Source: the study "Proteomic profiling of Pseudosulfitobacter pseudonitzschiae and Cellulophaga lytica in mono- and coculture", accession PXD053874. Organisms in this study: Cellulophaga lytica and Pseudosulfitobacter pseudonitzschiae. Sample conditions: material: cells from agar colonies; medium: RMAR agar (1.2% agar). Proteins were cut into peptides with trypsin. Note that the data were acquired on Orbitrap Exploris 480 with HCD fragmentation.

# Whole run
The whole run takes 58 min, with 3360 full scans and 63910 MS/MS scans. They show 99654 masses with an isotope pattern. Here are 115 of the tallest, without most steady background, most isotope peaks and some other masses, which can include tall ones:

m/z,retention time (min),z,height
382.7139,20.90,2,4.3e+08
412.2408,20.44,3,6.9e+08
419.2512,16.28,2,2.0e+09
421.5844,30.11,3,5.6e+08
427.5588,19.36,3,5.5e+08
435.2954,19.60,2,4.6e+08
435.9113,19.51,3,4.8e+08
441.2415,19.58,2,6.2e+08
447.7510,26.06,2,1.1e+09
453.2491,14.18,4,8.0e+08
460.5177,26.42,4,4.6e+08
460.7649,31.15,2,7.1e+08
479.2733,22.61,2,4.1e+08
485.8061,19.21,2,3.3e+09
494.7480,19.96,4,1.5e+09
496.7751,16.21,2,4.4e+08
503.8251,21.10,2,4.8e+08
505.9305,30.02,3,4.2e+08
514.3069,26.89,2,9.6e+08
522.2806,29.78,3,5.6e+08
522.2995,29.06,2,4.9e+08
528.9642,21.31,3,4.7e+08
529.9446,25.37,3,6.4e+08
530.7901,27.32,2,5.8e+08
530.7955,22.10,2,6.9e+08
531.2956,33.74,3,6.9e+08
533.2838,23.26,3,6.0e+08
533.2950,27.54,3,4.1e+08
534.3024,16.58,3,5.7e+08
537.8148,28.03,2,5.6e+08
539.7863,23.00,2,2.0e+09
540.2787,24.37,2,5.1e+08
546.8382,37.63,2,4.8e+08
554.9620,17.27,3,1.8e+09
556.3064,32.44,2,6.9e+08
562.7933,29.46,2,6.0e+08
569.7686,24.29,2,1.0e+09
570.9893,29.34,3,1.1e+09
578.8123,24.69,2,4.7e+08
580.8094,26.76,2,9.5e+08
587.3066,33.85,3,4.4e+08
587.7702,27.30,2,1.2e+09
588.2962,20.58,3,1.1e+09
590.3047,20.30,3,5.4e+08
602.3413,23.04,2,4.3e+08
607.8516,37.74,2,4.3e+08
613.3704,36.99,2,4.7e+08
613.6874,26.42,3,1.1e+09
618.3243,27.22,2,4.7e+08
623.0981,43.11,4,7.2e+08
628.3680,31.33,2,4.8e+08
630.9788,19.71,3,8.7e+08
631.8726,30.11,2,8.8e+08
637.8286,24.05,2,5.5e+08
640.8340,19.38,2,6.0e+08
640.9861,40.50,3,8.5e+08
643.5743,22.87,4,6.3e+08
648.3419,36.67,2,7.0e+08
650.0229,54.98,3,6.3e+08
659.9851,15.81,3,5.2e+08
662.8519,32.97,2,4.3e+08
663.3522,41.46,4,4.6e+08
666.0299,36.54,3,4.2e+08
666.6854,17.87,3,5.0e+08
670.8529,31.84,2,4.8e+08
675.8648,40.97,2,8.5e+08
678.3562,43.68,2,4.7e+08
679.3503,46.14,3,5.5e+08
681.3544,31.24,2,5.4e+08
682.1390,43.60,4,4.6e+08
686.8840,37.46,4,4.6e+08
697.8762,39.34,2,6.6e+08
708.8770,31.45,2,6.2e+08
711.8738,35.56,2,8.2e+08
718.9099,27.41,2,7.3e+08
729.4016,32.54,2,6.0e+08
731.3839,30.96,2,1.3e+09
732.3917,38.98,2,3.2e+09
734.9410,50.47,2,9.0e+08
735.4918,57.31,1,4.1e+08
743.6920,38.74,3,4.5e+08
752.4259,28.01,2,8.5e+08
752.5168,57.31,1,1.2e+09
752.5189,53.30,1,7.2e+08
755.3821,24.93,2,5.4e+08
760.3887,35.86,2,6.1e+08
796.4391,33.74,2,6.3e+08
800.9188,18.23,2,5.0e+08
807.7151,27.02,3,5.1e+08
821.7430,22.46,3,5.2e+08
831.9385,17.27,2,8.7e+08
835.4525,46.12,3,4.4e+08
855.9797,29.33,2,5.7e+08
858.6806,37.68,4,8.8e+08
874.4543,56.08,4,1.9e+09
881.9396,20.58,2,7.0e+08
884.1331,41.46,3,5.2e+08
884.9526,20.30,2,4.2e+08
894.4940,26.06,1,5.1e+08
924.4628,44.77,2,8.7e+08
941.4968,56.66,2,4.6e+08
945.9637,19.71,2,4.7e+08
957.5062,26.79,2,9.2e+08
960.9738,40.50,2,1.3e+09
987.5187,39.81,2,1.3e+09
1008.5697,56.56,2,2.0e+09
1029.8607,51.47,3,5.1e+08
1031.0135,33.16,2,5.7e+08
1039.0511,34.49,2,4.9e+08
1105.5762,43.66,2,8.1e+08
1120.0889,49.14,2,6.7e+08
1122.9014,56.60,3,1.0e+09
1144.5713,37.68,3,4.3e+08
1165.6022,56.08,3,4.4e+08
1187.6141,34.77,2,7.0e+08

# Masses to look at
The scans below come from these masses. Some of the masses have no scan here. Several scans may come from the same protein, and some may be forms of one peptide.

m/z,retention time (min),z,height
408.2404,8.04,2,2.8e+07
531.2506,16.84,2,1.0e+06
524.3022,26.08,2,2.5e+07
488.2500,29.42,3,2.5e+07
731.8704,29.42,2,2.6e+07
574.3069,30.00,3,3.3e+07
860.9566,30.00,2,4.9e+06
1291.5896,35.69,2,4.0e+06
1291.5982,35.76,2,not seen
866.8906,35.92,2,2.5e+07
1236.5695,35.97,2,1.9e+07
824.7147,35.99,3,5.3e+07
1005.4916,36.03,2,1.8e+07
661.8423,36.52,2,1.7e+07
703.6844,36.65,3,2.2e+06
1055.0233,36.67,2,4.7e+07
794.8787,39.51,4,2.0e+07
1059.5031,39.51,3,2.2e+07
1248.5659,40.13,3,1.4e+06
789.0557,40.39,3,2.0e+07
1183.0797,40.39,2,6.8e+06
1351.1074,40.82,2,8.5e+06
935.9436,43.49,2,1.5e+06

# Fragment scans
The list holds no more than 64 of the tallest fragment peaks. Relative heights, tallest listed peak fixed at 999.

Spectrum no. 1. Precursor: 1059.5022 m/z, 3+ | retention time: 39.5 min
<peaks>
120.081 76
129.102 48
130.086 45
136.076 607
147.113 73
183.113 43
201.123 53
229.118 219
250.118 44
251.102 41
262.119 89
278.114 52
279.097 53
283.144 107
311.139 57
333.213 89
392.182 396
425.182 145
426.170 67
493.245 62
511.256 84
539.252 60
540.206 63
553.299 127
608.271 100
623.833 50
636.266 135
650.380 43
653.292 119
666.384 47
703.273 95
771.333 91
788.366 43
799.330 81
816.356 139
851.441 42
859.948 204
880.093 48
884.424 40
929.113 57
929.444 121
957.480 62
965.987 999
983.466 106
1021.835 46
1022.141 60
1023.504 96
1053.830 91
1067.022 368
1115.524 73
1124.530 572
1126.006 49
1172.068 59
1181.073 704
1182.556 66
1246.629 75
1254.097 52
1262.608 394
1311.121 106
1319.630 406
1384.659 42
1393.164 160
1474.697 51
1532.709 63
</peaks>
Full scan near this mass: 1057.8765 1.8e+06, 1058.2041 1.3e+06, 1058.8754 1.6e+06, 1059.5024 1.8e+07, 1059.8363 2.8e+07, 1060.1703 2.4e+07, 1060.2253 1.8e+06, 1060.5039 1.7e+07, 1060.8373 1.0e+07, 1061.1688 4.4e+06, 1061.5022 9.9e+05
Possible peptides: {"IDYFNYLDSDPDQKTDRYNFLGYSVK": "99%"}
Peak identities:
  147.113 y1
  333.213 y3
  553.299 y5
  666.384 y6
  623.833 y10 2+
  859.948 y14 2+
  965.987 y16 2+
  1023.504 y17 2+
  1067.022 y18 2+
  1124.530 y19 2+
  1181.073 y20 2+
  1262.608 y21 2+
  1319.630 y22 2+
  1393.164 y23 2+
  929.113 y23 3+
  1474.697 y24 2+
  983.466 y24 3+
  229.118 b2
  392.182 b3
  539.252 b4
  653.292 b5
  816.356 b6
  929.444 b7
  129.102 y1-H2O
  130.086 y1-NH3
  851.441 y14-NH3 2+
  957.480 y16-NH3 2+
  1115.524 y19-H2O 2+
  1172.068 y20-H2O 2+
  1254.097 y21-NH3 2+
  1311.121 y22-NH3 2+
  1384.659 y23-NH3 2+
  636.266 b5-NH3
  799.330 b6-NH3
  201.123 a2
  511.256 a4
  788.366 a6
  1053.830 precursor-NH3 3+
  250.118 internal NY-CO
  251.102 internal YS
  262.119 internal FN
  278.114 internal NY
  279.097 internal DY
  283.144 internal YF-CO
  311.139 internal YF
  425.182 internal YFN
  426.170 internal DYF
  540.206 internal DYFN
  120.081 immonium F
  136.076 immonium Y

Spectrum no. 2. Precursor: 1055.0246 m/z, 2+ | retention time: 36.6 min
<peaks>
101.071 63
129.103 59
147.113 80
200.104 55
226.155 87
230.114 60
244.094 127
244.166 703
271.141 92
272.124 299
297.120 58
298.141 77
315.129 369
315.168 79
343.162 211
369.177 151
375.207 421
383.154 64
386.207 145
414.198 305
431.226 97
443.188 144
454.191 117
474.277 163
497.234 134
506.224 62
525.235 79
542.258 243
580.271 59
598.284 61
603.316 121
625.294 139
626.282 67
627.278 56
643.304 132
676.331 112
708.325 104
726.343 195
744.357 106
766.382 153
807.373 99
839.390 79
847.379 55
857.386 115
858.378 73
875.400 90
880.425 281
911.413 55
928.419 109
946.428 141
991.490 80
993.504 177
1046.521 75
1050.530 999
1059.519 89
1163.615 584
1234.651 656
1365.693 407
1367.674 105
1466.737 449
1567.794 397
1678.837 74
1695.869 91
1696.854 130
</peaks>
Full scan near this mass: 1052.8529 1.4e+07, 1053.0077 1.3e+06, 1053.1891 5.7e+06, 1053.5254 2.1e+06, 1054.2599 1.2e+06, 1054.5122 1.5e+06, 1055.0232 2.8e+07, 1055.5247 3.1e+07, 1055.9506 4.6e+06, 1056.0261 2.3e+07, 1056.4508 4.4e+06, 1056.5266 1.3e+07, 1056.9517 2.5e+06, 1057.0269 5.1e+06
Possible peptides: {"VGDAAQTTMALGLNYEVMPK": "99%"}
Peak identities:
  147.113 y1
  244.166 y2
  375.207 y3
  474.277 y4
  603.316 y5
  766.382 y6
  880.425 y7
  993.504 y8
  1050.530 y9
  1163.615 y10
  1234.651 y11
  1365.693 y12
  1466.737 y13
  1567.794 y14
  272.124 b3
  343.162 b4
  414.198 b5
  542.258 b6
  643.304 b7
  744.357 b8
  875.400 b9
  946.428 b10
  1059.519 b11
  226.155 y2-H2O
  525.235 b6-NH3
  625.294 b7-H2O
  626.282 b7-NH3
  726.343 b8-H2O
  857.386 b9-H2O
  928.419 b10-H2O
  129.103 a2
  315.168 a4
  386.207 a5
  200.104 internal AQ
  230.114 internal QT
  244.094 internal GDA
  271.141 internal AAQ
  315.129 internal GDAA
  506.224 internal NYEV
  101.071 immonium Q

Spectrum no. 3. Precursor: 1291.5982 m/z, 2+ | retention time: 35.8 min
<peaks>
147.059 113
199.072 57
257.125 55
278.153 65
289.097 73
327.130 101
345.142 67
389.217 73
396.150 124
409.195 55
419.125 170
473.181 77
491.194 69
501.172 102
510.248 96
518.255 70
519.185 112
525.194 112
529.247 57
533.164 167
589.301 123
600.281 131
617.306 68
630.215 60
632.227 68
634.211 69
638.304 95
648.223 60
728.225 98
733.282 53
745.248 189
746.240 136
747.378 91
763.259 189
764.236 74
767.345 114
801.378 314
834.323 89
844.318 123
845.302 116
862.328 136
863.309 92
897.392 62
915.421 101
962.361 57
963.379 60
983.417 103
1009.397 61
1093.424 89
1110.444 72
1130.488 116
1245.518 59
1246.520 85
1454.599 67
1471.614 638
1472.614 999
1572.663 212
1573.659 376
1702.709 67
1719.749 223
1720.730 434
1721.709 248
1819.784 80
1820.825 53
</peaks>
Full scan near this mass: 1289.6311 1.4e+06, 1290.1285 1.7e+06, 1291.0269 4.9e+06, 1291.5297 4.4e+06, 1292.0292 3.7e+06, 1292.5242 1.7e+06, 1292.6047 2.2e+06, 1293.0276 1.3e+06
Possible peptides: {"AANFGGVFVGFDNENQNPDAENQK": "90%"}
Peak identities:
  389.217 y3
  518.255 y4
  589.301 y5
  801.378 y7
  915.421 y8
  1719.749 y15
  983.417 y17 2+
  257.125 b3
  617.306 b7
  897.392 y8-H2O
  1702.709 y15-NH3
  600.281 b7-NH3

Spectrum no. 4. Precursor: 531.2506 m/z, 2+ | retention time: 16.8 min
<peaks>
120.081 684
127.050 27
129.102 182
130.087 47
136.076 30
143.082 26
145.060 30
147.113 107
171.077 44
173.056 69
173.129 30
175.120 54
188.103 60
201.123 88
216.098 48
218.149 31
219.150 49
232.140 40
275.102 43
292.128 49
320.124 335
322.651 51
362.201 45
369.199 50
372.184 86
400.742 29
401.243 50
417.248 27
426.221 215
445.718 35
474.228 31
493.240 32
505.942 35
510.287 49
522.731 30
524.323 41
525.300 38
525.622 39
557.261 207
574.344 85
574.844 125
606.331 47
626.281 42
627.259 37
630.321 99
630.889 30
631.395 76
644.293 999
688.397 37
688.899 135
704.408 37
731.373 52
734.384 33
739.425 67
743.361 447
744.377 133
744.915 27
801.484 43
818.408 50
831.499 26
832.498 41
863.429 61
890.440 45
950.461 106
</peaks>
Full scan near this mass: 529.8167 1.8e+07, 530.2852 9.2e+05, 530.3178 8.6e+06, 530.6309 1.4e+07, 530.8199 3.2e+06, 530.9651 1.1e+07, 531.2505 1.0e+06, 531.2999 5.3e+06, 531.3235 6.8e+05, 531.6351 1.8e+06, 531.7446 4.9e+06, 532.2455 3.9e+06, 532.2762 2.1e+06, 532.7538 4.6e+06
Possible peptides: {"GDASTPEAWK": "90%"}
Peak identities:
  147.113 y1
  630.321 y5
  731.373 y6
  818.408 y7
  173.056 b2
  129.102 y1-H2O
  130.087 y1-NH3
  145.060 a2
  216.098 a3
  522.731 precursor-NH3 2+
Apparently also in the isolation window: DGFVSMGHGR [z=2] - y1 175.120, y2 232.140, b3 320.124, y3 369.199, y4 426.221, y5 557.261, y6 644.293, y7 743.361

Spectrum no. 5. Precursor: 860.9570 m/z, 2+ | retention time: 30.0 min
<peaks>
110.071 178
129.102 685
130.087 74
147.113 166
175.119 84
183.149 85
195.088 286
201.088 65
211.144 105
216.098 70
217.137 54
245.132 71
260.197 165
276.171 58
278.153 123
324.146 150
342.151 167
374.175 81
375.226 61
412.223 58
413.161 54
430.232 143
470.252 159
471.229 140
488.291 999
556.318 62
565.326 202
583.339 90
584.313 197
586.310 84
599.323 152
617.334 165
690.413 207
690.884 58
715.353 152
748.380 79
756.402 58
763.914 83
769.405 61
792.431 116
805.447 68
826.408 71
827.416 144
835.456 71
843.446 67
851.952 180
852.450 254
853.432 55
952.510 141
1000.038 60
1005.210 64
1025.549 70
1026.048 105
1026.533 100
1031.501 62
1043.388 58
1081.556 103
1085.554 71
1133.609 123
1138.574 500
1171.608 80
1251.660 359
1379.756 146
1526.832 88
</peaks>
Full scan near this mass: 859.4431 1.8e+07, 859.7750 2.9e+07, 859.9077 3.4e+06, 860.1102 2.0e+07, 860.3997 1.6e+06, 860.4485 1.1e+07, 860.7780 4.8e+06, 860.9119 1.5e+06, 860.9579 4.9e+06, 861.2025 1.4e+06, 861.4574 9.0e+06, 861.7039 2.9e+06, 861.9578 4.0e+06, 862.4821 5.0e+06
Possible peptides: {"HGFKLGEFDTTVTLR": "99%"}
Peak identities:
  175.119 y1
  690.413 y6
  805.447 y7
  952.510 y8
  1081.556 y9
  1138.574 y10
  1251.660 y11
  1379.756 y12
  1526.832 y13
  763.914 y13 2+
  792.431 y14 2+
  195.088 b2
  342.151 b3
  470.252 b4
  583.339 b5
  769.405 b7
  1031.501 b9
  617.334 y11-H2O 2+
  324.146 b3-H2O
  565.326 b5-H2O
  851.952 precursor-H2O 2+
  852.450 precursor-NH3 2+
  276.171 internal FK
  110.071 immonium H

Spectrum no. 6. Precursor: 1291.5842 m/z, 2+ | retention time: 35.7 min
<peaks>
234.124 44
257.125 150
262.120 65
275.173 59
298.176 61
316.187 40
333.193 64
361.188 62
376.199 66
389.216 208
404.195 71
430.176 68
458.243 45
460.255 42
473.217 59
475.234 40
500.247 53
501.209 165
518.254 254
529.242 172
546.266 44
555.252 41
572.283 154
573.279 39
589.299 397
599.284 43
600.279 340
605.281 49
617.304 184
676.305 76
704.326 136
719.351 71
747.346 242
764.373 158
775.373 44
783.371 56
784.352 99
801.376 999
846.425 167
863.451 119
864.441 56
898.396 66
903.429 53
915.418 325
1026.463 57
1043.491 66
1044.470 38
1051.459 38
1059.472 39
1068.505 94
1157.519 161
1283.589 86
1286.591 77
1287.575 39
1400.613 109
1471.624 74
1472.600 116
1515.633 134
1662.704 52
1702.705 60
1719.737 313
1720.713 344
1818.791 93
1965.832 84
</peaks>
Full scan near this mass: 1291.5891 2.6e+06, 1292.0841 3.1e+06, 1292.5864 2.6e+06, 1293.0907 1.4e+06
Same precursor as scan 3 and at about the same time. Shared peaks include that scan's b3, b7, y3, y4, y5, y7, y8 and y15.
Possible peptides: {"AANFGGVFVGFDNENQNPDAENQK": "99%"}
Peak identities:
  275.173 y2
  389.216 y3
  518.254 y4
  589.299 y5
  704.326 y6
  801.376 y7
  915.418 y8
  1043.491 y9
  1157.519 y10
  1400.613 y12
  1515.633 y13
  1662.704 y14
  1719.737 y15
  1818.791 y16
  1965.832 y17
  257.125 b3
  404.195 b4
  617.304 b7
  764.373 b8
  863.451 b9
  500.247 y4-H2O
  783.371 y7-H2O
  784.352 y7-NH3
  898.396 y8-NH3
  1026.463 y9-NH3
  1702.705 y15-NH3
  501.209 b6-NH3
  599.284 b7-H2O
  600.279 b7-NH3
  747.346 b8-NH3
  846.425 b9-NH3
  903.429 b10-NH3
  376.199 a4
  234.124 internal NF-CO
  262.120 internal NF
  361.188 internal FGGV

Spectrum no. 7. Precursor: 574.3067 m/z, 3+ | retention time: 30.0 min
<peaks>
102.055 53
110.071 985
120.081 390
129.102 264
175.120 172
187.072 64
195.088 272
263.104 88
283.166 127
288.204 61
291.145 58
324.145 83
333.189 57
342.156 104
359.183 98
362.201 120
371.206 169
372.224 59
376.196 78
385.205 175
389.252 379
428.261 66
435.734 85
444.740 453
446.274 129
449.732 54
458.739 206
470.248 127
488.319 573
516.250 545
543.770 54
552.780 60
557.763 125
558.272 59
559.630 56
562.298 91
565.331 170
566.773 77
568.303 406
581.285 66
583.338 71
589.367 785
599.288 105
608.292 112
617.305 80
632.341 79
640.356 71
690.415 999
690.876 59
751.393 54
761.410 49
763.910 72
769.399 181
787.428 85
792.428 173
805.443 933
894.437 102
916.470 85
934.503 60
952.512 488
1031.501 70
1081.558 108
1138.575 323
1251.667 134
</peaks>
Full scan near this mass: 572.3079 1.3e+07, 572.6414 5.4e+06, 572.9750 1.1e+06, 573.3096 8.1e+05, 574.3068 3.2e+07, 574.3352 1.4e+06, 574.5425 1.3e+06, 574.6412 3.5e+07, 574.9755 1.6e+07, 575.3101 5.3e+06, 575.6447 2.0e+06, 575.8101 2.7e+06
Same neutral mass as scan 5, at another charge and at about the same time. The peaks in common include scan 5's y6, y7, y8, y9, y10, y11, y13 2+ and y14 2+.
Possible peptides: {"HGFKLGEFDTTVTLR": "99%"}
Peak identities:
  175.120 y1
  288.204 y2
  389.252 y3
  488.319 y4
  589.367 y5
  690.415 y6
  805.443 y7
  952.512 y8
  1081.558 y9
  1138.575 y10
  1251.667 y11
  763.910 y13 2+
  792.428 y14 2+
  195.088 b2
  342.156 b3
  470.248 b4
  583.338 b5
  640.356 b6
  769.399 b7
  385.205 b7 2+
  916.470 b8
  458.739 b8 2+
  1031.501 b9
  516.250 b9 2+
  566.773 b10 2+
  617.305 b11 2+
  372.224 y3-NH3
  787.428 y7-H2O
  934.503 y8-H2O
  324.145 b3-H2O
  565.331 b5-H2O
  283.166 b5-H2O 2+
  751.393 b7-H2O
  376.196 b7-H2O 2+
  449.732 b8-H2O 2+
  557.763 b10-H2O 2+
  608.292 b11-H2O 2+
  568.303 precursor-H2O 3+
  187.072 internal GE
  263.104 internal FD
  446.274 internal GFKL
  102.055 immonium E
  110.071 immonium H
  120.081 immonium F

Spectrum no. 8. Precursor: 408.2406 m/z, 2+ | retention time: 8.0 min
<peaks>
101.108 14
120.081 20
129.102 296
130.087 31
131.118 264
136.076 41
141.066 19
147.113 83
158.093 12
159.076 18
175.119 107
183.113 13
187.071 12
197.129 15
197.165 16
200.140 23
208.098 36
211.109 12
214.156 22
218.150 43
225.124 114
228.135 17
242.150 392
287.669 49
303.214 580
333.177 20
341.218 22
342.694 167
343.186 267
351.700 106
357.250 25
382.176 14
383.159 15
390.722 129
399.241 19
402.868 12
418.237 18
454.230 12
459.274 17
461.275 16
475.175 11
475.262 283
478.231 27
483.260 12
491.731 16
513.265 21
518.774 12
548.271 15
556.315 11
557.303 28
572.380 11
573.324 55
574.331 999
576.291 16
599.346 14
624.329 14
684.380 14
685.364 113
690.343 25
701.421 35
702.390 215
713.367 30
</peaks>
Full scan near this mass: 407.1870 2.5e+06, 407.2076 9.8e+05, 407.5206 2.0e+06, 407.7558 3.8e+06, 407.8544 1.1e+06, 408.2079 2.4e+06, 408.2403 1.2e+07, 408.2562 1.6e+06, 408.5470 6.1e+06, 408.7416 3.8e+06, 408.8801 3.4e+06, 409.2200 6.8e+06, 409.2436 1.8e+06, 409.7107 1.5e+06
Possible peptides: {"LQVGDKR": "99%"}
Peak identities:
  175.119 y1
  303.214 y2
  418.237 y3
  475.262 y4
  574.331 y5
  287.669 y5 2+
  702.390 y6
  351.700 y6 2+
  242.150 b2
  341.218 b3
  513.265 b5
  158.093 y1-NH3
  556.315 y5-H2O
  557.303 y5-NH3
  684.380 y6-H2O
  685.364 y6-NH3
  342.694 y6-H2O 2+
  343.186 y6-NH3 2+
  225.124 b2-NH3
  624.329 b6-NH3
  214.156 a2
  200.140 internal QV-CO
  228.135 internal QV
  101.108 immonium K

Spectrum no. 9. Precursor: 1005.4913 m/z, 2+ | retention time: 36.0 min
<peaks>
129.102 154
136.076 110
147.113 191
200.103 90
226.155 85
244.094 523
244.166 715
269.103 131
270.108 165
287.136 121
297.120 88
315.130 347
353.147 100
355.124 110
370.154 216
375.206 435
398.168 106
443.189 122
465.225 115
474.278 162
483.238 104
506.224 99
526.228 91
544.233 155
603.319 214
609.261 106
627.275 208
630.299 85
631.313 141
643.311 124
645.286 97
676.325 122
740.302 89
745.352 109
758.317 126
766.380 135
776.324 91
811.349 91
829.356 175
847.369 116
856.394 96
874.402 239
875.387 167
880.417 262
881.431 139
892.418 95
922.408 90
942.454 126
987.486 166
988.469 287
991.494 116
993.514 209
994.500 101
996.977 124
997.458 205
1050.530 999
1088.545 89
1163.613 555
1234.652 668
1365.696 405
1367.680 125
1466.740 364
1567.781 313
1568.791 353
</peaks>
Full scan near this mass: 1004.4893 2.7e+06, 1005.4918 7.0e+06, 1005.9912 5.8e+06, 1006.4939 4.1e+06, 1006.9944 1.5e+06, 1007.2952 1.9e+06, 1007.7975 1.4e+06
Against scan 2, this peptide measures about 99.07 Da lighter. The peaks in common include scan 2's y7, y8, y9, y10, y11, y12, y13 and y14. Moved by the same mass: that scan's b4 to 244.094 (b3 here), b5 to 315.130 (b4 here), b6 to 443.189 (b5 here), b7 to 544.233 (b6 here), b8 to 645.286 (b7 here).
Possible peptides: {"GDAAQTTMALGLNYEVMPK": "99%"}
Peak identities:
  147.113 y1
  244.166 y2
  375.206 y3
  474.278 y4
  603.319 y5
  766.380 y6
  880.417 y7
  993.514 y8
  1050.530 y9
  1163.613 y10
  1234.652 y11
  1365.696 y12
  1466.740 y13
  1567.781 y14
  244.094 b3
  315.130 b4
  443.189 b5
  544.233 b6
  645.286 b7
  776.324 b8
  847.369 b9
  129.102 y1-H2O
  226.155 y2-H2O
  297.120 b4-H2O
  526.228 b6-H2O
  627.275 b7-H2O
  758.317 b8-H2O
  829.356 b9-H2O
  287.136 a4
  996.977 precursor-NH3 2+
  200.103 internal AQ
  506.224 internal NYEV
  136.076 immonium Y
  1568.791 y14 M+1

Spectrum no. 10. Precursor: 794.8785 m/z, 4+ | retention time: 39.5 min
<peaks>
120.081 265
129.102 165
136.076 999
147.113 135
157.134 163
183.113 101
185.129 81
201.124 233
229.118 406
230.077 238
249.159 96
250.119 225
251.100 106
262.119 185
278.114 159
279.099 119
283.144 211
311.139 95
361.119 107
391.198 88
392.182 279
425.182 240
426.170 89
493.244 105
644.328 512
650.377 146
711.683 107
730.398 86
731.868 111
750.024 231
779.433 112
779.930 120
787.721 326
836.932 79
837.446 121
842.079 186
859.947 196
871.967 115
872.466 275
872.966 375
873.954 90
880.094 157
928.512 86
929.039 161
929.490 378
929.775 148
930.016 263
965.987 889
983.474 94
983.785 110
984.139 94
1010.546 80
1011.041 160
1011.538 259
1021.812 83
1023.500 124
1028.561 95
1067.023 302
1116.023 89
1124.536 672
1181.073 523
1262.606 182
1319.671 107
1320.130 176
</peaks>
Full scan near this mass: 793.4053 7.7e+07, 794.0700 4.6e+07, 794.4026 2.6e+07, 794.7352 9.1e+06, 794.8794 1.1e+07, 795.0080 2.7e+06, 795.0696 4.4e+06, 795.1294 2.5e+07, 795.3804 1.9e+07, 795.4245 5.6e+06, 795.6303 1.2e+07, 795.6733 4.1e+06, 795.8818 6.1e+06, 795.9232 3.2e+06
Same neutral mass as scan 1, in a different charge state and at about the same time. The peaks in common include that scan's y14 2+, y16 2+, y17 2+, y18 2+, y19 2+, y20 2+, y21 2+ and y24 3+.
Possible peptides: {"IDYFNYLDSDPDQKTDRYNFLGYSVK": "99%"}
Peak identities:
  147.113 y1
  731.868 y12 2+
  859.947 y14 2+
  965.987 y16 2+
  644.328 y16 3+
  1023.500 y17 2+
  1067.023 y18 2+
  711.683 y18 3+
  1124.536 y19 2+
  750.024 y19 3+
  1181.073 y20 2+
  787.721 y20 3+
  1262.606 y21 2+
  842.079 y21 3+
  880.094 y22 3+
  983.474 y24 3+
  1021.812 y25 3+
  229.118 b2
  392.182 b3
  129.102 y1-H2O
  1116.023 y19-NH3 2+
  201.124 a2
  250.119 internal NY-CO
  262.119 internal FN
  278.114 internal NY
  279.099 internal DY
  283.144 internal YF-CO
  311.139 internal YF
  391.198 internal NYL
  425.182 internal YFN
  120.081 immonium F
  136.076 immonium Y

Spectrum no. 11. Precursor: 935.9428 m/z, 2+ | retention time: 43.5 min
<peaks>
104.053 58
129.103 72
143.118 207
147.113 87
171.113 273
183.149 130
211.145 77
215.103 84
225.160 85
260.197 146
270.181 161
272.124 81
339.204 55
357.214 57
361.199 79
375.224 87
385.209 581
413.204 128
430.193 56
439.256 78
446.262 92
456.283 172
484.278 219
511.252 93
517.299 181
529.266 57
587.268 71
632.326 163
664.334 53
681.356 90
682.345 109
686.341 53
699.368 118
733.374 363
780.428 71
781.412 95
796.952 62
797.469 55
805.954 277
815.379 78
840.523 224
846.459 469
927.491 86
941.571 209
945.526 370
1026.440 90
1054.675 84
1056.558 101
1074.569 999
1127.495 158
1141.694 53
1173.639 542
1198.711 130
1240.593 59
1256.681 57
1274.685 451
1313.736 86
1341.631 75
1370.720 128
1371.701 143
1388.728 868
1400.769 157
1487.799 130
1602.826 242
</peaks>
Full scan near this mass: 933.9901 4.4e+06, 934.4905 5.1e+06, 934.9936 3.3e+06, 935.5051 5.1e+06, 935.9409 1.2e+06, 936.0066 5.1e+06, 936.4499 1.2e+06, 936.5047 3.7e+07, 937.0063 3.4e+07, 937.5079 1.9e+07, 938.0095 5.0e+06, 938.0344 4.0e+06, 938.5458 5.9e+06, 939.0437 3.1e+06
Possible peptides: {"ATDELTITGMASFGDWR": "60%", "anything else": "40%"}
Peak identities:
  361.199 y2
  1026.440 y9
  1127.495 y10
  1240.593 y11
  1341.631 y12
  104.053 immonium M
Apparently also in the isolation window: GLVDVNTVEVLTDAADIK [z=2] - y1 147.113, b2 171.113, y2 260.197, b3 270.181, y3 375.224, b4 385.209, y4 446.262, b5 484.278, y5 517.299, y6 632.326, b7 699.368, y7 733.374, y8 846.459, y9 945.526, y10 1074.569, y11 1173.639, y12 1274.685, y13 1388.728, y14 1487.799, y15 1602.826

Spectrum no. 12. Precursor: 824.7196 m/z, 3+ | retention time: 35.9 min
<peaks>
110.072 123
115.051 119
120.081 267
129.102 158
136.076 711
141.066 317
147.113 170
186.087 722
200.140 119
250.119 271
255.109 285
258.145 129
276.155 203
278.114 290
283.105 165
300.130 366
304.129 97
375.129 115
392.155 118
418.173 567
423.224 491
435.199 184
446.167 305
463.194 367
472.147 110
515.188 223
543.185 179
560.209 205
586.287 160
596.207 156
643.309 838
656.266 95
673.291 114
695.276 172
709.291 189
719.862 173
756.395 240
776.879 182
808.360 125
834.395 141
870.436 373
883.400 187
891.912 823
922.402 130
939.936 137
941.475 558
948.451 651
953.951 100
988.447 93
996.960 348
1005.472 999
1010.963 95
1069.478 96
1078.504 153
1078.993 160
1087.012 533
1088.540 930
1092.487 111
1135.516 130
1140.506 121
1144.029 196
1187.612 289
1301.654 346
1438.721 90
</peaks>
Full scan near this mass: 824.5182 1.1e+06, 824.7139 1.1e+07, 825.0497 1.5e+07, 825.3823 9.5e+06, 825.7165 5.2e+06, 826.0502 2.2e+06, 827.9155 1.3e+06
Possible peptides: {"GGANYNIDDNHNVFANIGYFEK": "90%"}
Peak identities:
  147.113 y1
  276.155 y2
  423.224 y3
  586.287 y4
  643.309 y5
  756.395 y6
  870.436 y7
  941.475 y8
  1088.540 y9
  1187.612 y10
  1301.654 y11
  1438.721 y12
  719.862 y12 2+
  776.879 y13 2+
  834.395 y14 2+
  891.912 y15 2+
  948.451 y16 2+
  1005.472 y17 2+
  1087.012 y18 2+
  1144.029 y19 2+
  115.051 b2
  186.087 b3
  300.130 b4
  463.194 b5
  129.102 y1-H2O
  258.145 y2-H2O
  883.400 y15-NH3 2+
  939.936 y16-NH3 2+
  996.960 y17-NH3 2+
  1135.516 y19-NH3 2+
  283.105 b4-NH3
  446.167 b5-NH3
  560.209 b6-NH3
  673.291 b7-NH3
  435.199 a5
  250.119 internal NY-CO
  278.114 internal NY
  392.155 internal NYN
  110.072 immonium H
  120.081 immonium F
  136.076 immonium Y

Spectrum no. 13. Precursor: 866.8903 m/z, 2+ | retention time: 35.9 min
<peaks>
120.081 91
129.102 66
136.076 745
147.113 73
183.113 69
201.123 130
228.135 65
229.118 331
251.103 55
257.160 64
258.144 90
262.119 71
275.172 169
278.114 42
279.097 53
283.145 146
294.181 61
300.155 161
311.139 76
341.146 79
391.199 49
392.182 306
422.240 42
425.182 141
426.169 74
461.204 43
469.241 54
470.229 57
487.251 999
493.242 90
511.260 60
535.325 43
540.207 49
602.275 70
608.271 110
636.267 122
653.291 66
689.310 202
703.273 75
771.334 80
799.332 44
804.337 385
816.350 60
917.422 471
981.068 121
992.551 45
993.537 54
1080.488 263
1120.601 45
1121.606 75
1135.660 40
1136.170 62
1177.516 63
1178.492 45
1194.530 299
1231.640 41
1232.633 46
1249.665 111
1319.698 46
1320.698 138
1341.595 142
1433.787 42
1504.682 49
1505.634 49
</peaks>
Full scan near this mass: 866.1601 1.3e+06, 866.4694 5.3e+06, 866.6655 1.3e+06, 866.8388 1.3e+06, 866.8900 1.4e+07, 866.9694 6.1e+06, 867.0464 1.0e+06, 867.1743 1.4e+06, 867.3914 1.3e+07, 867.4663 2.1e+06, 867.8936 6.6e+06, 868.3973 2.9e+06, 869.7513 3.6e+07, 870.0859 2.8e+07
Compared with scan 1, the neutral mass is about 1443.72 Da lighter. The peaks in common include that scan's b2, b3, b5, b6 and y1.
Possible peptides: {"IDYFNYLDSDPDQK": "99%"}
Peak identities:
  147.113 y1
  275.172 y2
  487.251 y4
  602.275 y5
  689.310 y6
  804.337 y7
  917.422 y8
  1080.488 y9
  1194.530 y10
  1341.595 y11
  229.118 b2
  392.182 b3
  653.291 b5
  816.350 b6
  129.102 y1-H2O
  257.160 y2-H2O
  258.144 y2-NH3
  469.241 y4-H2O
  470.229 y4-NH3
  636.267 b5-NH3
  799.332 b6-NH3
  201.123 a2
  251.103 internal DY-CO
  262.119 internal FN
  278.114 internal NY
  279.097 internal DY
  283.145 internal YF-CO
  311.139 internal YF
  341.146 internal PDQ
  391.199 internal NYL
  425.182 internal YFN
  426.169 internal DYF
  540.207 internal DYFN
  120.081 immonium F
  136.076 immonium Y
Apparently also in the isolation window: EVALAQQEQSLLQFK [z=2] - y2 294.181, b3 300.155, y3 422.240, y4 535.325, y9 1120.601, y11 1319.698

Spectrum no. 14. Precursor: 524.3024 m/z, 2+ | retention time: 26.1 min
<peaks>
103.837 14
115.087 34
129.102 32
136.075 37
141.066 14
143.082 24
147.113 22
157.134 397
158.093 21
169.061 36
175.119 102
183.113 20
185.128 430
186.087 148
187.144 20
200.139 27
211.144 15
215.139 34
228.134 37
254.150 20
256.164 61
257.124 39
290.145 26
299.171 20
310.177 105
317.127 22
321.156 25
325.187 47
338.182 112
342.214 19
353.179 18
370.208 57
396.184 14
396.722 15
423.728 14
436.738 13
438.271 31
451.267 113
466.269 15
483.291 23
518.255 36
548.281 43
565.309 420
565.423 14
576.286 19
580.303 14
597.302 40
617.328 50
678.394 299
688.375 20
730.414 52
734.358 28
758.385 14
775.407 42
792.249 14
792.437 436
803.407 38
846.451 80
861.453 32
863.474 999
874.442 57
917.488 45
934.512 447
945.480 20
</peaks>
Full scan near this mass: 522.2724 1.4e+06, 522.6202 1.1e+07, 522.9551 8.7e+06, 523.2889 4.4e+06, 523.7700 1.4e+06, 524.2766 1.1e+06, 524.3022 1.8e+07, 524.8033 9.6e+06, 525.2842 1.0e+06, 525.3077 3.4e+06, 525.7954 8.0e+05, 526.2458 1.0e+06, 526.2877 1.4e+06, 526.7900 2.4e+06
Possible peptides: {"LAANLNIYR": "99%"}
Peak identities:
  175.119 y1
  338.182 y2
  451.267 y3
  565.309 y4
  678.394 y5
  792.437 y6
  396.722 y6 2+
  863.474 y7
  934.512 y8
  185.128 b2
  256.164 b3
  370.208 b4
  483.291 b5
  158.093 y1-NH3
  321.156 y2-NH3
  548.281 y4-NH3
  775.407 y6-NH3
  846.451 y7-NH3
  423.728 y7-NH3 2+
  917.488 y8-NH3
  353.179 b4-NH3
  466.269 b5-NH3
  580.303 b6-NH3
  157.134 a2
  342.214 a4
  115.087 internal AA-CO
  143.082 internal AA
  186.087 internal AN
  200.139 internal NL-CO
  228.134 internal NL
  257.124 internal AAN
  299.171 internal ANL
  136.075 immonium Y

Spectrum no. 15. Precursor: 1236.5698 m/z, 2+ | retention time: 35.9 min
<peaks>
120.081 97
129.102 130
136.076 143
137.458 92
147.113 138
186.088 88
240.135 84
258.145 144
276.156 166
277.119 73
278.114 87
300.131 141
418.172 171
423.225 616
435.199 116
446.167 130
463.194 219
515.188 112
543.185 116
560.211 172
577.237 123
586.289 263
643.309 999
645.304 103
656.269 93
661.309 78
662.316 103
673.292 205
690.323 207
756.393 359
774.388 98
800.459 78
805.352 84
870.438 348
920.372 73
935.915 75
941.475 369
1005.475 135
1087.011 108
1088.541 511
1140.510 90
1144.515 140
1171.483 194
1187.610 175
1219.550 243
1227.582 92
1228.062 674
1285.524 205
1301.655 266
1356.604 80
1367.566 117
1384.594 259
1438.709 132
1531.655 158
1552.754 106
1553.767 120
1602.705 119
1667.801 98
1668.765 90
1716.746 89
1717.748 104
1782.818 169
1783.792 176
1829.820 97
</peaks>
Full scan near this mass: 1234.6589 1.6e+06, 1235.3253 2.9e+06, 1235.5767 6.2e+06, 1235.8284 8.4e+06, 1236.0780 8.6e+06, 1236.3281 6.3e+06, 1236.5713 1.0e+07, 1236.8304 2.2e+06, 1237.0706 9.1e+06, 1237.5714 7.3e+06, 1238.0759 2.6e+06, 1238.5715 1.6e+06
Same neutral mass as scan 12, in a different charge state and at about the same time. The peaks in common include scan 12's y7, y8, y9, y10, y11, y12, y17 2+ and y18 2+.
Possible peptides: {"GGANYNIDDNHNVFANIGYFEK": "99%"}
Peak identities:
  147.113 y1
  276.156 y2
  423.225 y3
  586.289 y4
  643.309 y5
  756.393 y6
  870.438 y7
  941.475 y8
  1088.541 y9
  1187.610 y10
  1301.655 y11
  1438.709 y12
  1552.754 y13
  1667.801 y14
  1782.818 y15
  1005.475 y17 2+
  1087.011 y18 2+
  186.088 b3
  300.131 b4
  463.194 b5
  577.237 b6
  690.323 b7
  805.352 b8
  920.372 b9
  1171.483 b11
  1285.524 b12
  1384.594 b13
  1531.655 b14
  1602.705 b15
  1716.746 b16
  1829.820 b17
  129.102 y1-H2O
  258.145 y2-H2O
  446.167 b5-NH3
  560.211 b6-NH3
  673.292 b7-NH3
  1367.566 b13-NH3
  435.199 a5
  1356.604 a13
  1228.062 precursor-NH3 2+
  277.119 internal FE
  278.114 internal NY
  120.081 immonium F
  136.076 immonium Y
  1553.767 y13 M+1
  1717.748 b16 M+1

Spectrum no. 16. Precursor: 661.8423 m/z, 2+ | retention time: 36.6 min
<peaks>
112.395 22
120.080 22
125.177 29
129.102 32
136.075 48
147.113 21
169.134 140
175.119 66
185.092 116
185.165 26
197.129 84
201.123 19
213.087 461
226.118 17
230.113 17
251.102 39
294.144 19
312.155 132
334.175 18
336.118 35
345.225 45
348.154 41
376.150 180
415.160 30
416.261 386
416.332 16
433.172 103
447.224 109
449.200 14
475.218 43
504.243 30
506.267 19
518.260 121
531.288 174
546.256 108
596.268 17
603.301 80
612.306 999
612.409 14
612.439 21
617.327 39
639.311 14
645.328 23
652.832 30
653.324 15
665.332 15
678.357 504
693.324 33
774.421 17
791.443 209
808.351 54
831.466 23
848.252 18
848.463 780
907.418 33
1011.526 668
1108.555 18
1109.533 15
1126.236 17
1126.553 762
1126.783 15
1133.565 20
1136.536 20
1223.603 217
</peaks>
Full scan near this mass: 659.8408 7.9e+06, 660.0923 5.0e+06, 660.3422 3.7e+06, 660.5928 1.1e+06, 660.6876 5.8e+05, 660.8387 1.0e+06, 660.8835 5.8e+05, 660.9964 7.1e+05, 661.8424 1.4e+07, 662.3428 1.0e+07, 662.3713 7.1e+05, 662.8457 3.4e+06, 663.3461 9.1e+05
Possible peptides: {"VPDYGLFDAGLR": "99%"}
Peak identities:
  175.119 y1
  345.225 y3
  416.261 y4
  531.288 y5
  678.357 y6
  791.443 y7
  848.463 y8
  1011.526 y9
  506.267 y9 2+
  1126.553 y10
  1223.603 y11
  612.306 y11 2+
  197.129 b2
  312.155 b3
  475.218 b4
  645.328 b6
  907.418 b8
  774.421 y7-NH3
  1109.533 y10-NH3
  603.301 y11-H2O 2+
  294.144 b3-H2O
  169.134 a2
  447.224 a4
  617.327 a6
  652.832 precursor-H2O 2+
  653.324 precursor-NH3 2+
  185.092 internal PD-CO
  213.087 internal PD
  334.175 internal YGL
  336.118 internal DYG
  376.150 internal PDY
  433.172 internal PDYG
  449.200 internal DYGL
  546.256 internal PDYGL
  693.324 internal PDYGLF
  120.080 immonium F
  136.075 immonium Y

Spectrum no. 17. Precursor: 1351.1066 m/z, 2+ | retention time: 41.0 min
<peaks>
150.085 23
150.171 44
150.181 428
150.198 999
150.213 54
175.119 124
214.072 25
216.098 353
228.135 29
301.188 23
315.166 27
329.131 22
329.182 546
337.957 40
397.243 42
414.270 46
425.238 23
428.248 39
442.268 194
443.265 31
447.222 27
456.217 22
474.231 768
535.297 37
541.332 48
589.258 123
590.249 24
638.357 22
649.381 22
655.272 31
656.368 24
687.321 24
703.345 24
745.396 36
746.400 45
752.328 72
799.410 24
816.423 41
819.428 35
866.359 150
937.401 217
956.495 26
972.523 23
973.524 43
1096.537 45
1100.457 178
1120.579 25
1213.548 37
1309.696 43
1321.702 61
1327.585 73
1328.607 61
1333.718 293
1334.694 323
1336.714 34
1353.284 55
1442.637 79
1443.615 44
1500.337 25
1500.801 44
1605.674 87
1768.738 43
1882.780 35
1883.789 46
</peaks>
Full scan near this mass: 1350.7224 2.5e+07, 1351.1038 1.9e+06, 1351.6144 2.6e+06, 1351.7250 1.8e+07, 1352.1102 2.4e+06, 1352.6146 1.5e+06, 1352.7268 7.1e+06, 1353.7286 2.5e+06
Possible peptides: {"TNLIVDYNYYDNLYANYDPSDR": "99%"}
Peak identities:
  175.119 y1
  474.231 y4
  589.258 y5
  752.328 y6
  866.359 y7
  937.401 y8
  1100.457 y9
  1213.548 y10
  1327.585 y11
  1442.637 y12
  1605.674 y13
  1768.738 y14
  1882.780 y15
  216.098 b2
  329.182 b3
  442.268 b4
  541.332 b5
  656.368 b6
  819.428 b7
  1096.537 b9
  456.217 y4-H2O
  425.238 b4-NH3
  638.357 b6-H2O
  301.188 a3
  414.270 a4
  228.135 internal NL
  1883.789 y15 M+1

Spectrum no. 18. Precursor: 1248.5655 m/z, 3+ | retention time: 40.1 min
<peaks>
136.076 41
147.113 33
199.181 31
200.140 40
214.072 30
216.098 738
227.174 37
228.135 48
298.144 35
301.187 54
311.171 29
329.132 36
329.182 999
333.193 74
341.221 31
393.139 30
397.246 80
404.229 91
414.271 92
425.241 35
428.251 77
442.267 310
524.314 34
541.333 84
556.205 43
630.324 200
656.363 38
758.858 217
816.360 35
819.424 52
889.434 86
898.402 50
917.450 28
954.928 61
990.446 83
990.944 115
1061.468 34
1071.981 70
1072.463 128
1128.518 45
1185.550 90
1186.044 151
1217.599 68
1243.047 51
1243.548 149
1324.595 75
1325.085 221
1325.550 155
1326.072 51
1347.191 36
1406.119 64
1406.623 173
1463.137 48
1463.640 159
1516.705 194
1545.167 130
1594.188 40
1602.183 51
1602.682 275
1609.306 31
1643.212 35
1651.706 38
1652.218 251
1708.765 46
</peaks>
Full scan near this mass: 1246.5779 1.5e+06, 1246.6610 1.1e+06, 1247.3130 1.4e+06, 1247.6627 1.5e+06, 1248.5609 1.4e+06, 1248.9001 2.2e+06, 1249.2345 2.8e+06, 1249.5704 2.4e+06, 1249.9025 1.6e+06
Compared with scan 17, this peptide measures about 1042.48 Da heavier. The peaks in common include that scan's b2, b3, b4, b5, b6 and b7. Shifted by that mass: scan 17's y1 to 1217.599 (y11 here), y4 to 1516.705 (y14 here).
Possible peptides: {"TNLIVDYNYYDNLYANYDPSDRGDASTPEAWK": "99%"}
Peak identities:
  147.113 y1
  333.193 y2
  404.229 y3
  630.324 y5
  889.434 y8
  1217.599 y11
  1516.705 y14
  758.858 y14 2+
  816.360 y15 2+
  954.928 y17 2+
  990.446 y18 2+
  1071.981 y19 2+
  1128.518 y20 2+
  1185.550 y21 2+
  1243.047 y22 2+
  1324.595 y23 2+
  1406.119 y24 2+
  1463.137 y25 2+
  1602.183 y27 2+
  1651.706 y28 2+
  216.098 b2
  329.182 b3
  442.267 b4
  541.333 b5
  656.363 b6
  819.424 b7
  1463.640 b25 2+
  1643.212 y28-NH3 2+
  311.171 b3-H2O
  425.241 b4-NH3
  524.314 b5-NH3
  301.187 a3
  414.271 a4
  199.181 internal LI-CO
  200.140 internal NL-CO
  227.174 internal LI
  228.135 internal NL
  341.221 internal NLI
  393.139 internal DYN
  556.205 internal DYNY
  136.076 immonium Y
  990.944 y18 2+ M+1
  1186.044 y21 2+ M+1
  1406.623 y24 2+ M+1

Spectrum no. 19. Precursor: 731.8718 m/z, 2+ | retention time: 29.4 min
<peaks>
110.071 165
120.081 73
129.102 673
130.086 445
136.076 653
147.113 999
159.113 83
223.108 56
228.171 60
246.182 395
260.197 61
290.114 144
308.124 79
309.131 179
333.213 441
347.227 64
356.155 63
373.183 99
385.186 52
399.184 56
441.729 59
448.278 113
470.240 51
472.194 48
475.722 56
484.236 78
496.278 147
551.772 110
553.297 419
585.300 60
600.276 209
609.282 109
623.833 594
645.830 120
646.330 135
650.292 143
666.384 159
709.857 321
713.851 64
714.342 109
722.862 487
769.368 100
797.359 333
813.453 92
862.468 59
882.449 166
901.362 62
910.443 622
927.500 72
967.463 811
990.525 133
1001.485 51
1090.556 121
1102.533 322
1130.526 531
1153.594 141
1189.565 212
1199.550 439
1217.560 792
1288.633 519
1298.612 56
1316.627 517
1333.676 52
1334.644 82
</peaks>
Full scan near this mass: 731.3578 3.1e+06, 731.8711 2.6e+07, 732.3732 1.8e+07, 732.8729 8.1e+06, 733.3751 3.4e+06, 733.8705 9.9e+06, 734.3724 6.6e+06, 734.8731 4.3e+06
Compared with scan 1, this peptide measures about 1713.76 Da lighter. Recurring here: scan 1's y1, y3, y5, y6 and y10 2+.
Possible peptides: {"TDRYNFLGYSVK": "99%"}
Peak identities:
  147.113 y1
  246.182 y2
  333.213 y3
  496.278 y4
  553.297 y5
  666.384 y6
  813.453 y7
  927.500 y8
  1090.556 y9
  623.833 y10 2+
  373.183 b3
  650.292 b5
  797.359 b6
  399.184 b6 2+
  910.443 b7
  967.463 b8
  484.236 b8 2+
  1130.526 b9
  1217.560 b10
  609.282 b10 2+
  1316.627 b11
  129.102 y1-H2O
  130.086 y1-NH3
  228.171 y2-H2O
  356.155 b3-NH3
  475.722 b8-NH3 2+
  1199.550 b10-H2O
  600.276 b10-H2O 2+
  1298.612 b11-H2O
  769.368 a6
  882.449 a7
  1102.533 a9
  1189.565 a10
  1288.633 a11
  722.862 precursor-H2O 2+
  290.114 internal GYS-H2O
  308.124 internal GYS
  120.081 immonium F
  136.076 immonium Y
Apparently also in the isolation window: GNHYQDWITSIK [z=2] - y2 260.197, b3 309.131, y3 347.227, y4 448.278, b4 472.194, y7 862.468, b7 901.362, y8 990.525, y9 1153.594

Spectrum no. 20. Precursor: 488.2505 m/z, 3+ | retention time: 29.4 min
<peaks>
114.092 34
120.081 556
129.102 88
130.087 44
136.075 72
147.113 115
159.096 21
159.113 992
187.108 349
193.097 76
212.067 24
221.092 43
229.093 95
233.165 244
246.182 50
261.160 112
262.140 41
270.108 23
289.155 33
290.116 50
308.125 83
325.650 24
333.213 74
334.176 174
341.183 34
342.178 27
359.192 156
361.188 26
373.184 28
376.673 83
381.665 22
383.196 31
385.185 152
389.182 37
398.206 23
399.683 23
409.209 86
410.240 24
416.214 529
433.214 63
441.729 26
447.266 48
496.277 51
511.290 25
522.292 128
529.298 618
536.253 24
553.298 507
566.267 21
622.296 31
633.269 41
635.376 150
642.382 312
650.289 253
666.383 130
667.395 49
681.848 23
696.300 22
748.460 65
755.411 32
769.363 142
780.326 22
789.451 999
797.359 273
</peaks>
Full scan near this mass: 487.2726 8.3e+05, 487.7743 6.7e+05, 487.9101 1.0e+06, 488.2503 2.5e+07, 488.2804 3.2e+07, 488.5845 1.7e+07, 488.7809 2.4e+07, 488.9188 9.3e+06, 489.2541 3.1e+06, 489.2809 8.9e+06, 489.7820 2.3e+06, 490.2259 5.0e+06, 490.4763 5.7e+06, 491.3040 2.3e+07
The same neutral mass as scan 19, in a different charge state and at about the same time. Shared peaks include scan 19's b5, b6, y1, y2, y3, y4, y5 and y6.
Possible peptides: {"TDRYNFLGYSVK": "99%"}
Peak identities:
  147.113 y1
  246.182 y2
  333.213 y3
  496.277 y4
  553.298 y5
  666.383 y6
  373.184 b3
  536.253 b4
  650.289 b5
  325.650 b5 2+
  797.359 b6
  129.102 y1-H2O
  130.087 y1-NH3
  633.269 b5-NH3
  780.326 b6-NH3
  622.296 a5
  769.363 a6
  290.116 internal GYS-H2O
  308.125 internal GYS
  120.081 immonium F
  136.075 immonium Y
Apparently also in the isolation window: SVFIIGPDK [z=2] - b2 187.108, y2 262.140, b3 334.176, y3 359.192, y4 416.214, y5 529.298, y6 642.382, y7 789.451

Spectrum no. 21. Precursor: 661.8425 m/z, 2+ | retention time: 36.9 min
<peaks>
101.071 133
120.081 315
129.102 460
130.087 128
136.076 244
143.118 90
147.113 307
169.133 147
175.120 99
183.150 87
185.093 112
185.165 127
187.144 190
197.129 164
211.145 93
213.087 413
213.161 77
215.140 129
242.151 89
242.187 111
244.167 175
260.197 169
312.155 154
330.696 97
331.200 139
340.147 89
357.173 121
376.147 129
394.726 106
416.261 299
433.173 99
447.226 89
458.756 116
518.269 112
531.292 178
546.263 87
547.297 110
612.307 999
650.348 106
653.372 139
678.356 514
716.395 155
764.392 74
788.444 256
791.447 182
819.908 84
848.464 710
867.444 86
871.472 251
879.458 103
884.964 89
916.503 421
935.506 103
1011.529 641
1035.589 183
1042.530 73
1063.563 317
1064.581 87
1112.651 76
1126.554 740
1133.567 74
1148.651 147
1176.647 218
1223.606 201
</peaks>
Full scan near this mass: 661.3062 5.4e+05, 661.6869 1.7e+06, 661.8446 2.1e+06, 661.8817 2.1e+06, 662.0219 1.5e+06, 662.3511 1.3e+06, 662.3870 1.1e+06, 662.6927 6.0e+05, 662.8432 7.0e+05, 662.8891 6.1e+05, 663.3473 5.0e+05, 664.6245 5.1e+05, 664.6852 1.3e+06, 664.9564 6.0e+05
Same precursor as scan 16 and at about the same time. Shared peaks include scan 16's y5, y6, y7, y8, y9, y10, y11 and y11 2+.
Possible peptides: {"VPDYGLFDAGLR": "99%"}
Peak identities:
  175.120 y1
  416.261 y4
  531.292 y5
  678.356 y6
  791.447 y7
  848.464 y8
  1011.529 y9
  1126.554 y10
  1223.606 y11
  612.307 y11 2+
  197.129 b2
  312.155 b3
  169.133 a2
  185.093 internal PD-CO
  213.087 internal PD
  242.151 internal AGL
  433.173 internal PDYG
  447.226 internal LFDA
  120.081 immonium F
  136.076 immonium Y
Apparently also in the isolation window: RYNLLQQFLK [z=2] - y1 147.113, y2 260.197, b4 547.297, b6 788.444, b7 916.503, b8 1063.563, b9 1176.647

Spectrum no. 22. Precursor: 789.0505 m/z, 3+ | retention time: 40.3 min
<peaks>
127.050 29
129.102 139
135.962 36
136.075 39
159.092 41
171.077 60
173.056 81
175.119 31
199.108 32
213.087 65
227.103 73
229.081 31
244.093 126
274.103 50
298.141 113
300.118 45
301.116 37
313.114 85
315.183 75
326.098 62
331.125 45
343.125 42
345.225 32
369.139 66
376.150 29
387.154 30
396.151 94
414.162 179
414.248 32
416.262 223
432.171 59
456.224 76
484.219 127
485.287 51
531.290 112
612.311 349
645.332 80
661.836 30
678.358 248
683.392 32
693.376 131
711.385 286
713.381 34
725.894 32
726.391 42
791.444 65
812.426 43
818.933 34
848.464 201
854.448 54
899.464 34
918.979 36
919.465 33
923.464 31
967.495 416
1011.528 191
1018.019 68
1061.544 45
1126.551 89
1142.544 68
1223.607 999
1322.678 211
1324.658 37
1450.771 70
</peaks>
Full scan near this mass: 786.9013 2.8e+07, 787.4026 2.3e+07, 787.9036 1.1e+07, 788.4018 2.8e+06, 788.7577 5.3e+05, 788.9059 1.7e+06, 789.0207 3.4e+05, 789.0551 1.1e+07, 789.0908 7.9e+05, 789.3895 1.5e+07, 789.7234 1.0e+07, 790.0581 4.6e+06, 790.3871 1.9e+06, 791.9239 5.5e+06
Relative to scan 21, the neutral mass is about 1042.46 Da heavier. The peaks in common include scan 21's y5, y6, y7, y8, y9, y10, y11 and y11 2+.
Possible peptides: {"GDASTPEAWKVPDYGLFDAGLR": "90%"}
Peak identities:
  175.119 y1
  345.225 y3
  416.262 y4
  531.290 y5
  678.358 y6
  791.444 y7
  848.464 y8
  1011.528 y9
  1126.551 y10
  1223.607 y11
  612.311 y11 2+
  1322.678 y12
  661.836 y12 2+
  1450.771 y13
  725.894 y13 2+
  818.933 y14 2+
  854.448 y15 2+
  967.495 y17 2+
  1018.019 y18 2+
  1061.544 y19 2+
  173.056 b2
  244.093 b3
  331.125 b4
  432.171 b5
  1142.544 b11
  313.114 b4-H2O
  414.162 b5-H2O
  199.108 internal TP
  213.087 internal PD
  227.103 internal PE
  274.103 internal DAS
  298.141 internal PEA
  315.183 internal WK
  376.150 internal PDY
  414.248 internal WKV
  484.219 internal PEAW
  485.287 internal AWKV
  711.385 internal PEAWKV
  136.075 immonium Y
  159.092 immonium W
  726.391 y13 2+ M+1

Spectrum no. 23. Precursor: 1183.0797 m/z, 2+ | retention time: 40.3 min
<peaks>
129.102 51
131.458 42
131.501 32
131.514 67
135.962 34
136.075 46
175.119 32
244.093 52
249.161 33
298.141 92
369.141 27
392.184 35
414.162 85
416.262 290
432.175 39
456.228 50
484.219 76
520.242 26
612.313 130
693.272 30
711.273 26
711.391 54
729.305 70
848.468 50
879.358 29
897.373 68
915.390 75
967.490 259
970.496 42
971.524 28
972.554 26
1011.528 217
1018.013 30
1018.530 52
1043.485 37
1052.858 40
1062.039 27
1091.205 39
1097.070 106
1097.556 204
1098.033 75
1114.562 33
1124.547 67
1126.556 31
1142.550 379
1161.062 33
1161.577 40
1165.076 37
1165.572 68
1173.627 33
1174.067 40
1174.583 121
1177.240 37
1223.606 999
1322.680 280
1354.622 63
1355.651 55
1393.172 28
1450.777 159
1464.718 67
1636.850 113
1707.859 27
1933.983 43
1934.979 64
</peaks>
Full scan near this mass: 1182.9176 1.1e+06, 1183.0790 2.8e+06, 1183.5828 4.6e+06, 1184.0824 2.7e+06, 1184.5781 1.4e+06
The same neutral mass as scan 22, in a different charge state and at about the same time. Recurring here: that scan's y9, y10, y11, y11 2+, y12, y13, y17 2+ and y18 2+.
Possible peptides: {"GDASTPEAWKVPDYGLFDAGLR": "99%"}
Peak identities:
  175.119 y1
  416.262 y4
  848.468 y8
  1011.528 y9
  1126.556 y10
  1223.606 y11
  612.313 y11 2+
  1322.680 y12
  1450.777 y13
  1636.850 y14
  1707.859 y15
  1933.983 y17
  967.490 y17 2+
  1018.013 y18 2+
  1097.070 y20 2+
  244.093 b3
  432.175 b5
  729.305 b8
  915.390 b9
  1043.485 b10
  1142.550 b11
  1354.622 b13
  414.162 b5-H2O
  897.373 b9-H2O
  1124.547 b11-H2O
  1114.562 a11
  1174.067 precursor-H2O 2+
  1174.583 precursor-NH3 2+
  298.141 internal PEA
  484.219 internal PEAW
  136.075 immonium Y
  1934.979 y17 M+1

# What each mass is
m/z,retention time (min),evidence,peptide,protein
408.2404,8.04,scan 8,LQVGDKR,TonB-dependent receptor plug (F0REV6)
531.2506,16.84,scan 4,GDASTPEAWK,TonB-dependent receptor plug (F0REV6)
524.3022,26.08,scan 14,LAANLNIYR,TonB-dependent receptor plug (F0REV6)
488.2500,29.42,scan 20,TDRYNFLGYSVK,TonB-dependent receptor plug (F0REV6)
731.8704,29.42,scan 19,TDRYNFLGYSVK,TonB-dependent receptor plug (F0REV6)
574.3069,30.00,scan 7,HGFKLGEFDTTVTLR,TonB-dependent receptor plug (F0REV6)
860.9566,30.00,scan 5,HGFKLGEFDTTVTLR,TonB-dependent receptor plug (F0REV6)
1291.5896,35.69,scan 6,AANFGGVFVGFDNENQNPDAENQK,TonB-dependent receptor plug (F0REV6)
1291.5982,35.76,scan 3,AANFGGVFVGFDNENQNPDAENQK,TonB-dependent receptor plug (F0REV6)
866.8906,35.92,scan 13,IDYFNYLDSDPDQK,TonB-dependent receptor plug (F0REV6)
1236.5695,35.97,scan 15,GGANYNIDDNHNVFANIGYFEK,TonB-dependent receptor plug (F0REV6)
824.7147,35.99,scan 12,GGANYNIDDNHNVFANIGYFEK,TonB-dependent receptor plug (F0REV6)
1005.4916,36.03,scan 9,GDAAQTTMALGLNYEVMPK,TonB-dependent receptor plug (F0REV6)
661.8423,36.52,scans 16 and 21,VPDYGLFDAGLR,TonB-dependent receptor plug (F0REV6)
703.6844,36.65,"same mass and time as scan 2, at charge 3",VGDAAQTTMALGLNYEVMPK,TonB-dependent receptor plug (F0REV6)
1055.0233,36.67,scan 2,VGDAAQTTMALGLNYEVMPK,TonB-dependent receptor plug (F0REV6)
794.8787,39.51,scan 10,IDYFNYLDSDPDQKTDRYNFLGYSVK,TonB-dependent receptor plug (F0REV6)
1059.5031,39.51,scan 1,IDYFNYLDSDPDQKTDRYNFLGYSVK,TonB-dependent receptor plug (F0REV6)
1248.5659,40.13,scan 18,TNLIVDYNYYDNLYANYDPSDRGDASTPEAWK,TonB-dependent receptor plug (F0REV6)
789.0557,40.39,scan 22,GDASTPEAWKVPDYGLFDAGLR,TonB-dependent receptor plug (F0REV6)
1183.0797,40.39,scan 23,GDASTPEAWKVPDYGLFDAGLR,TonB-dependent receptor plug (F0REV6)
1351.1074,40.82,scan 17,TNLIVDYNYYDNLYANYDPSDR,TonB-dependent receptor plug (F0REV6)
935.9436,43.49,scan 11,ATDELTITGMASFGDWR (uncertain),"TonB-dependent receptor plug (F0REV6), if the peptide is right"

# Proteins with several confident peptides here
- Scans 1, 2, 3, 4, 5, 6, 7, 8, 9, 10, 12, 13, 14, 15, 16, 17, 18, 19, 20, 21, 22 and 23: 15 peptides of TonB-dependent receptor plug (Celly_1082, F0REV6). These scans cover residues 495-501, 541-612, 627-635 and 723-801 of its 843 residues. Scan 11 may belong here too.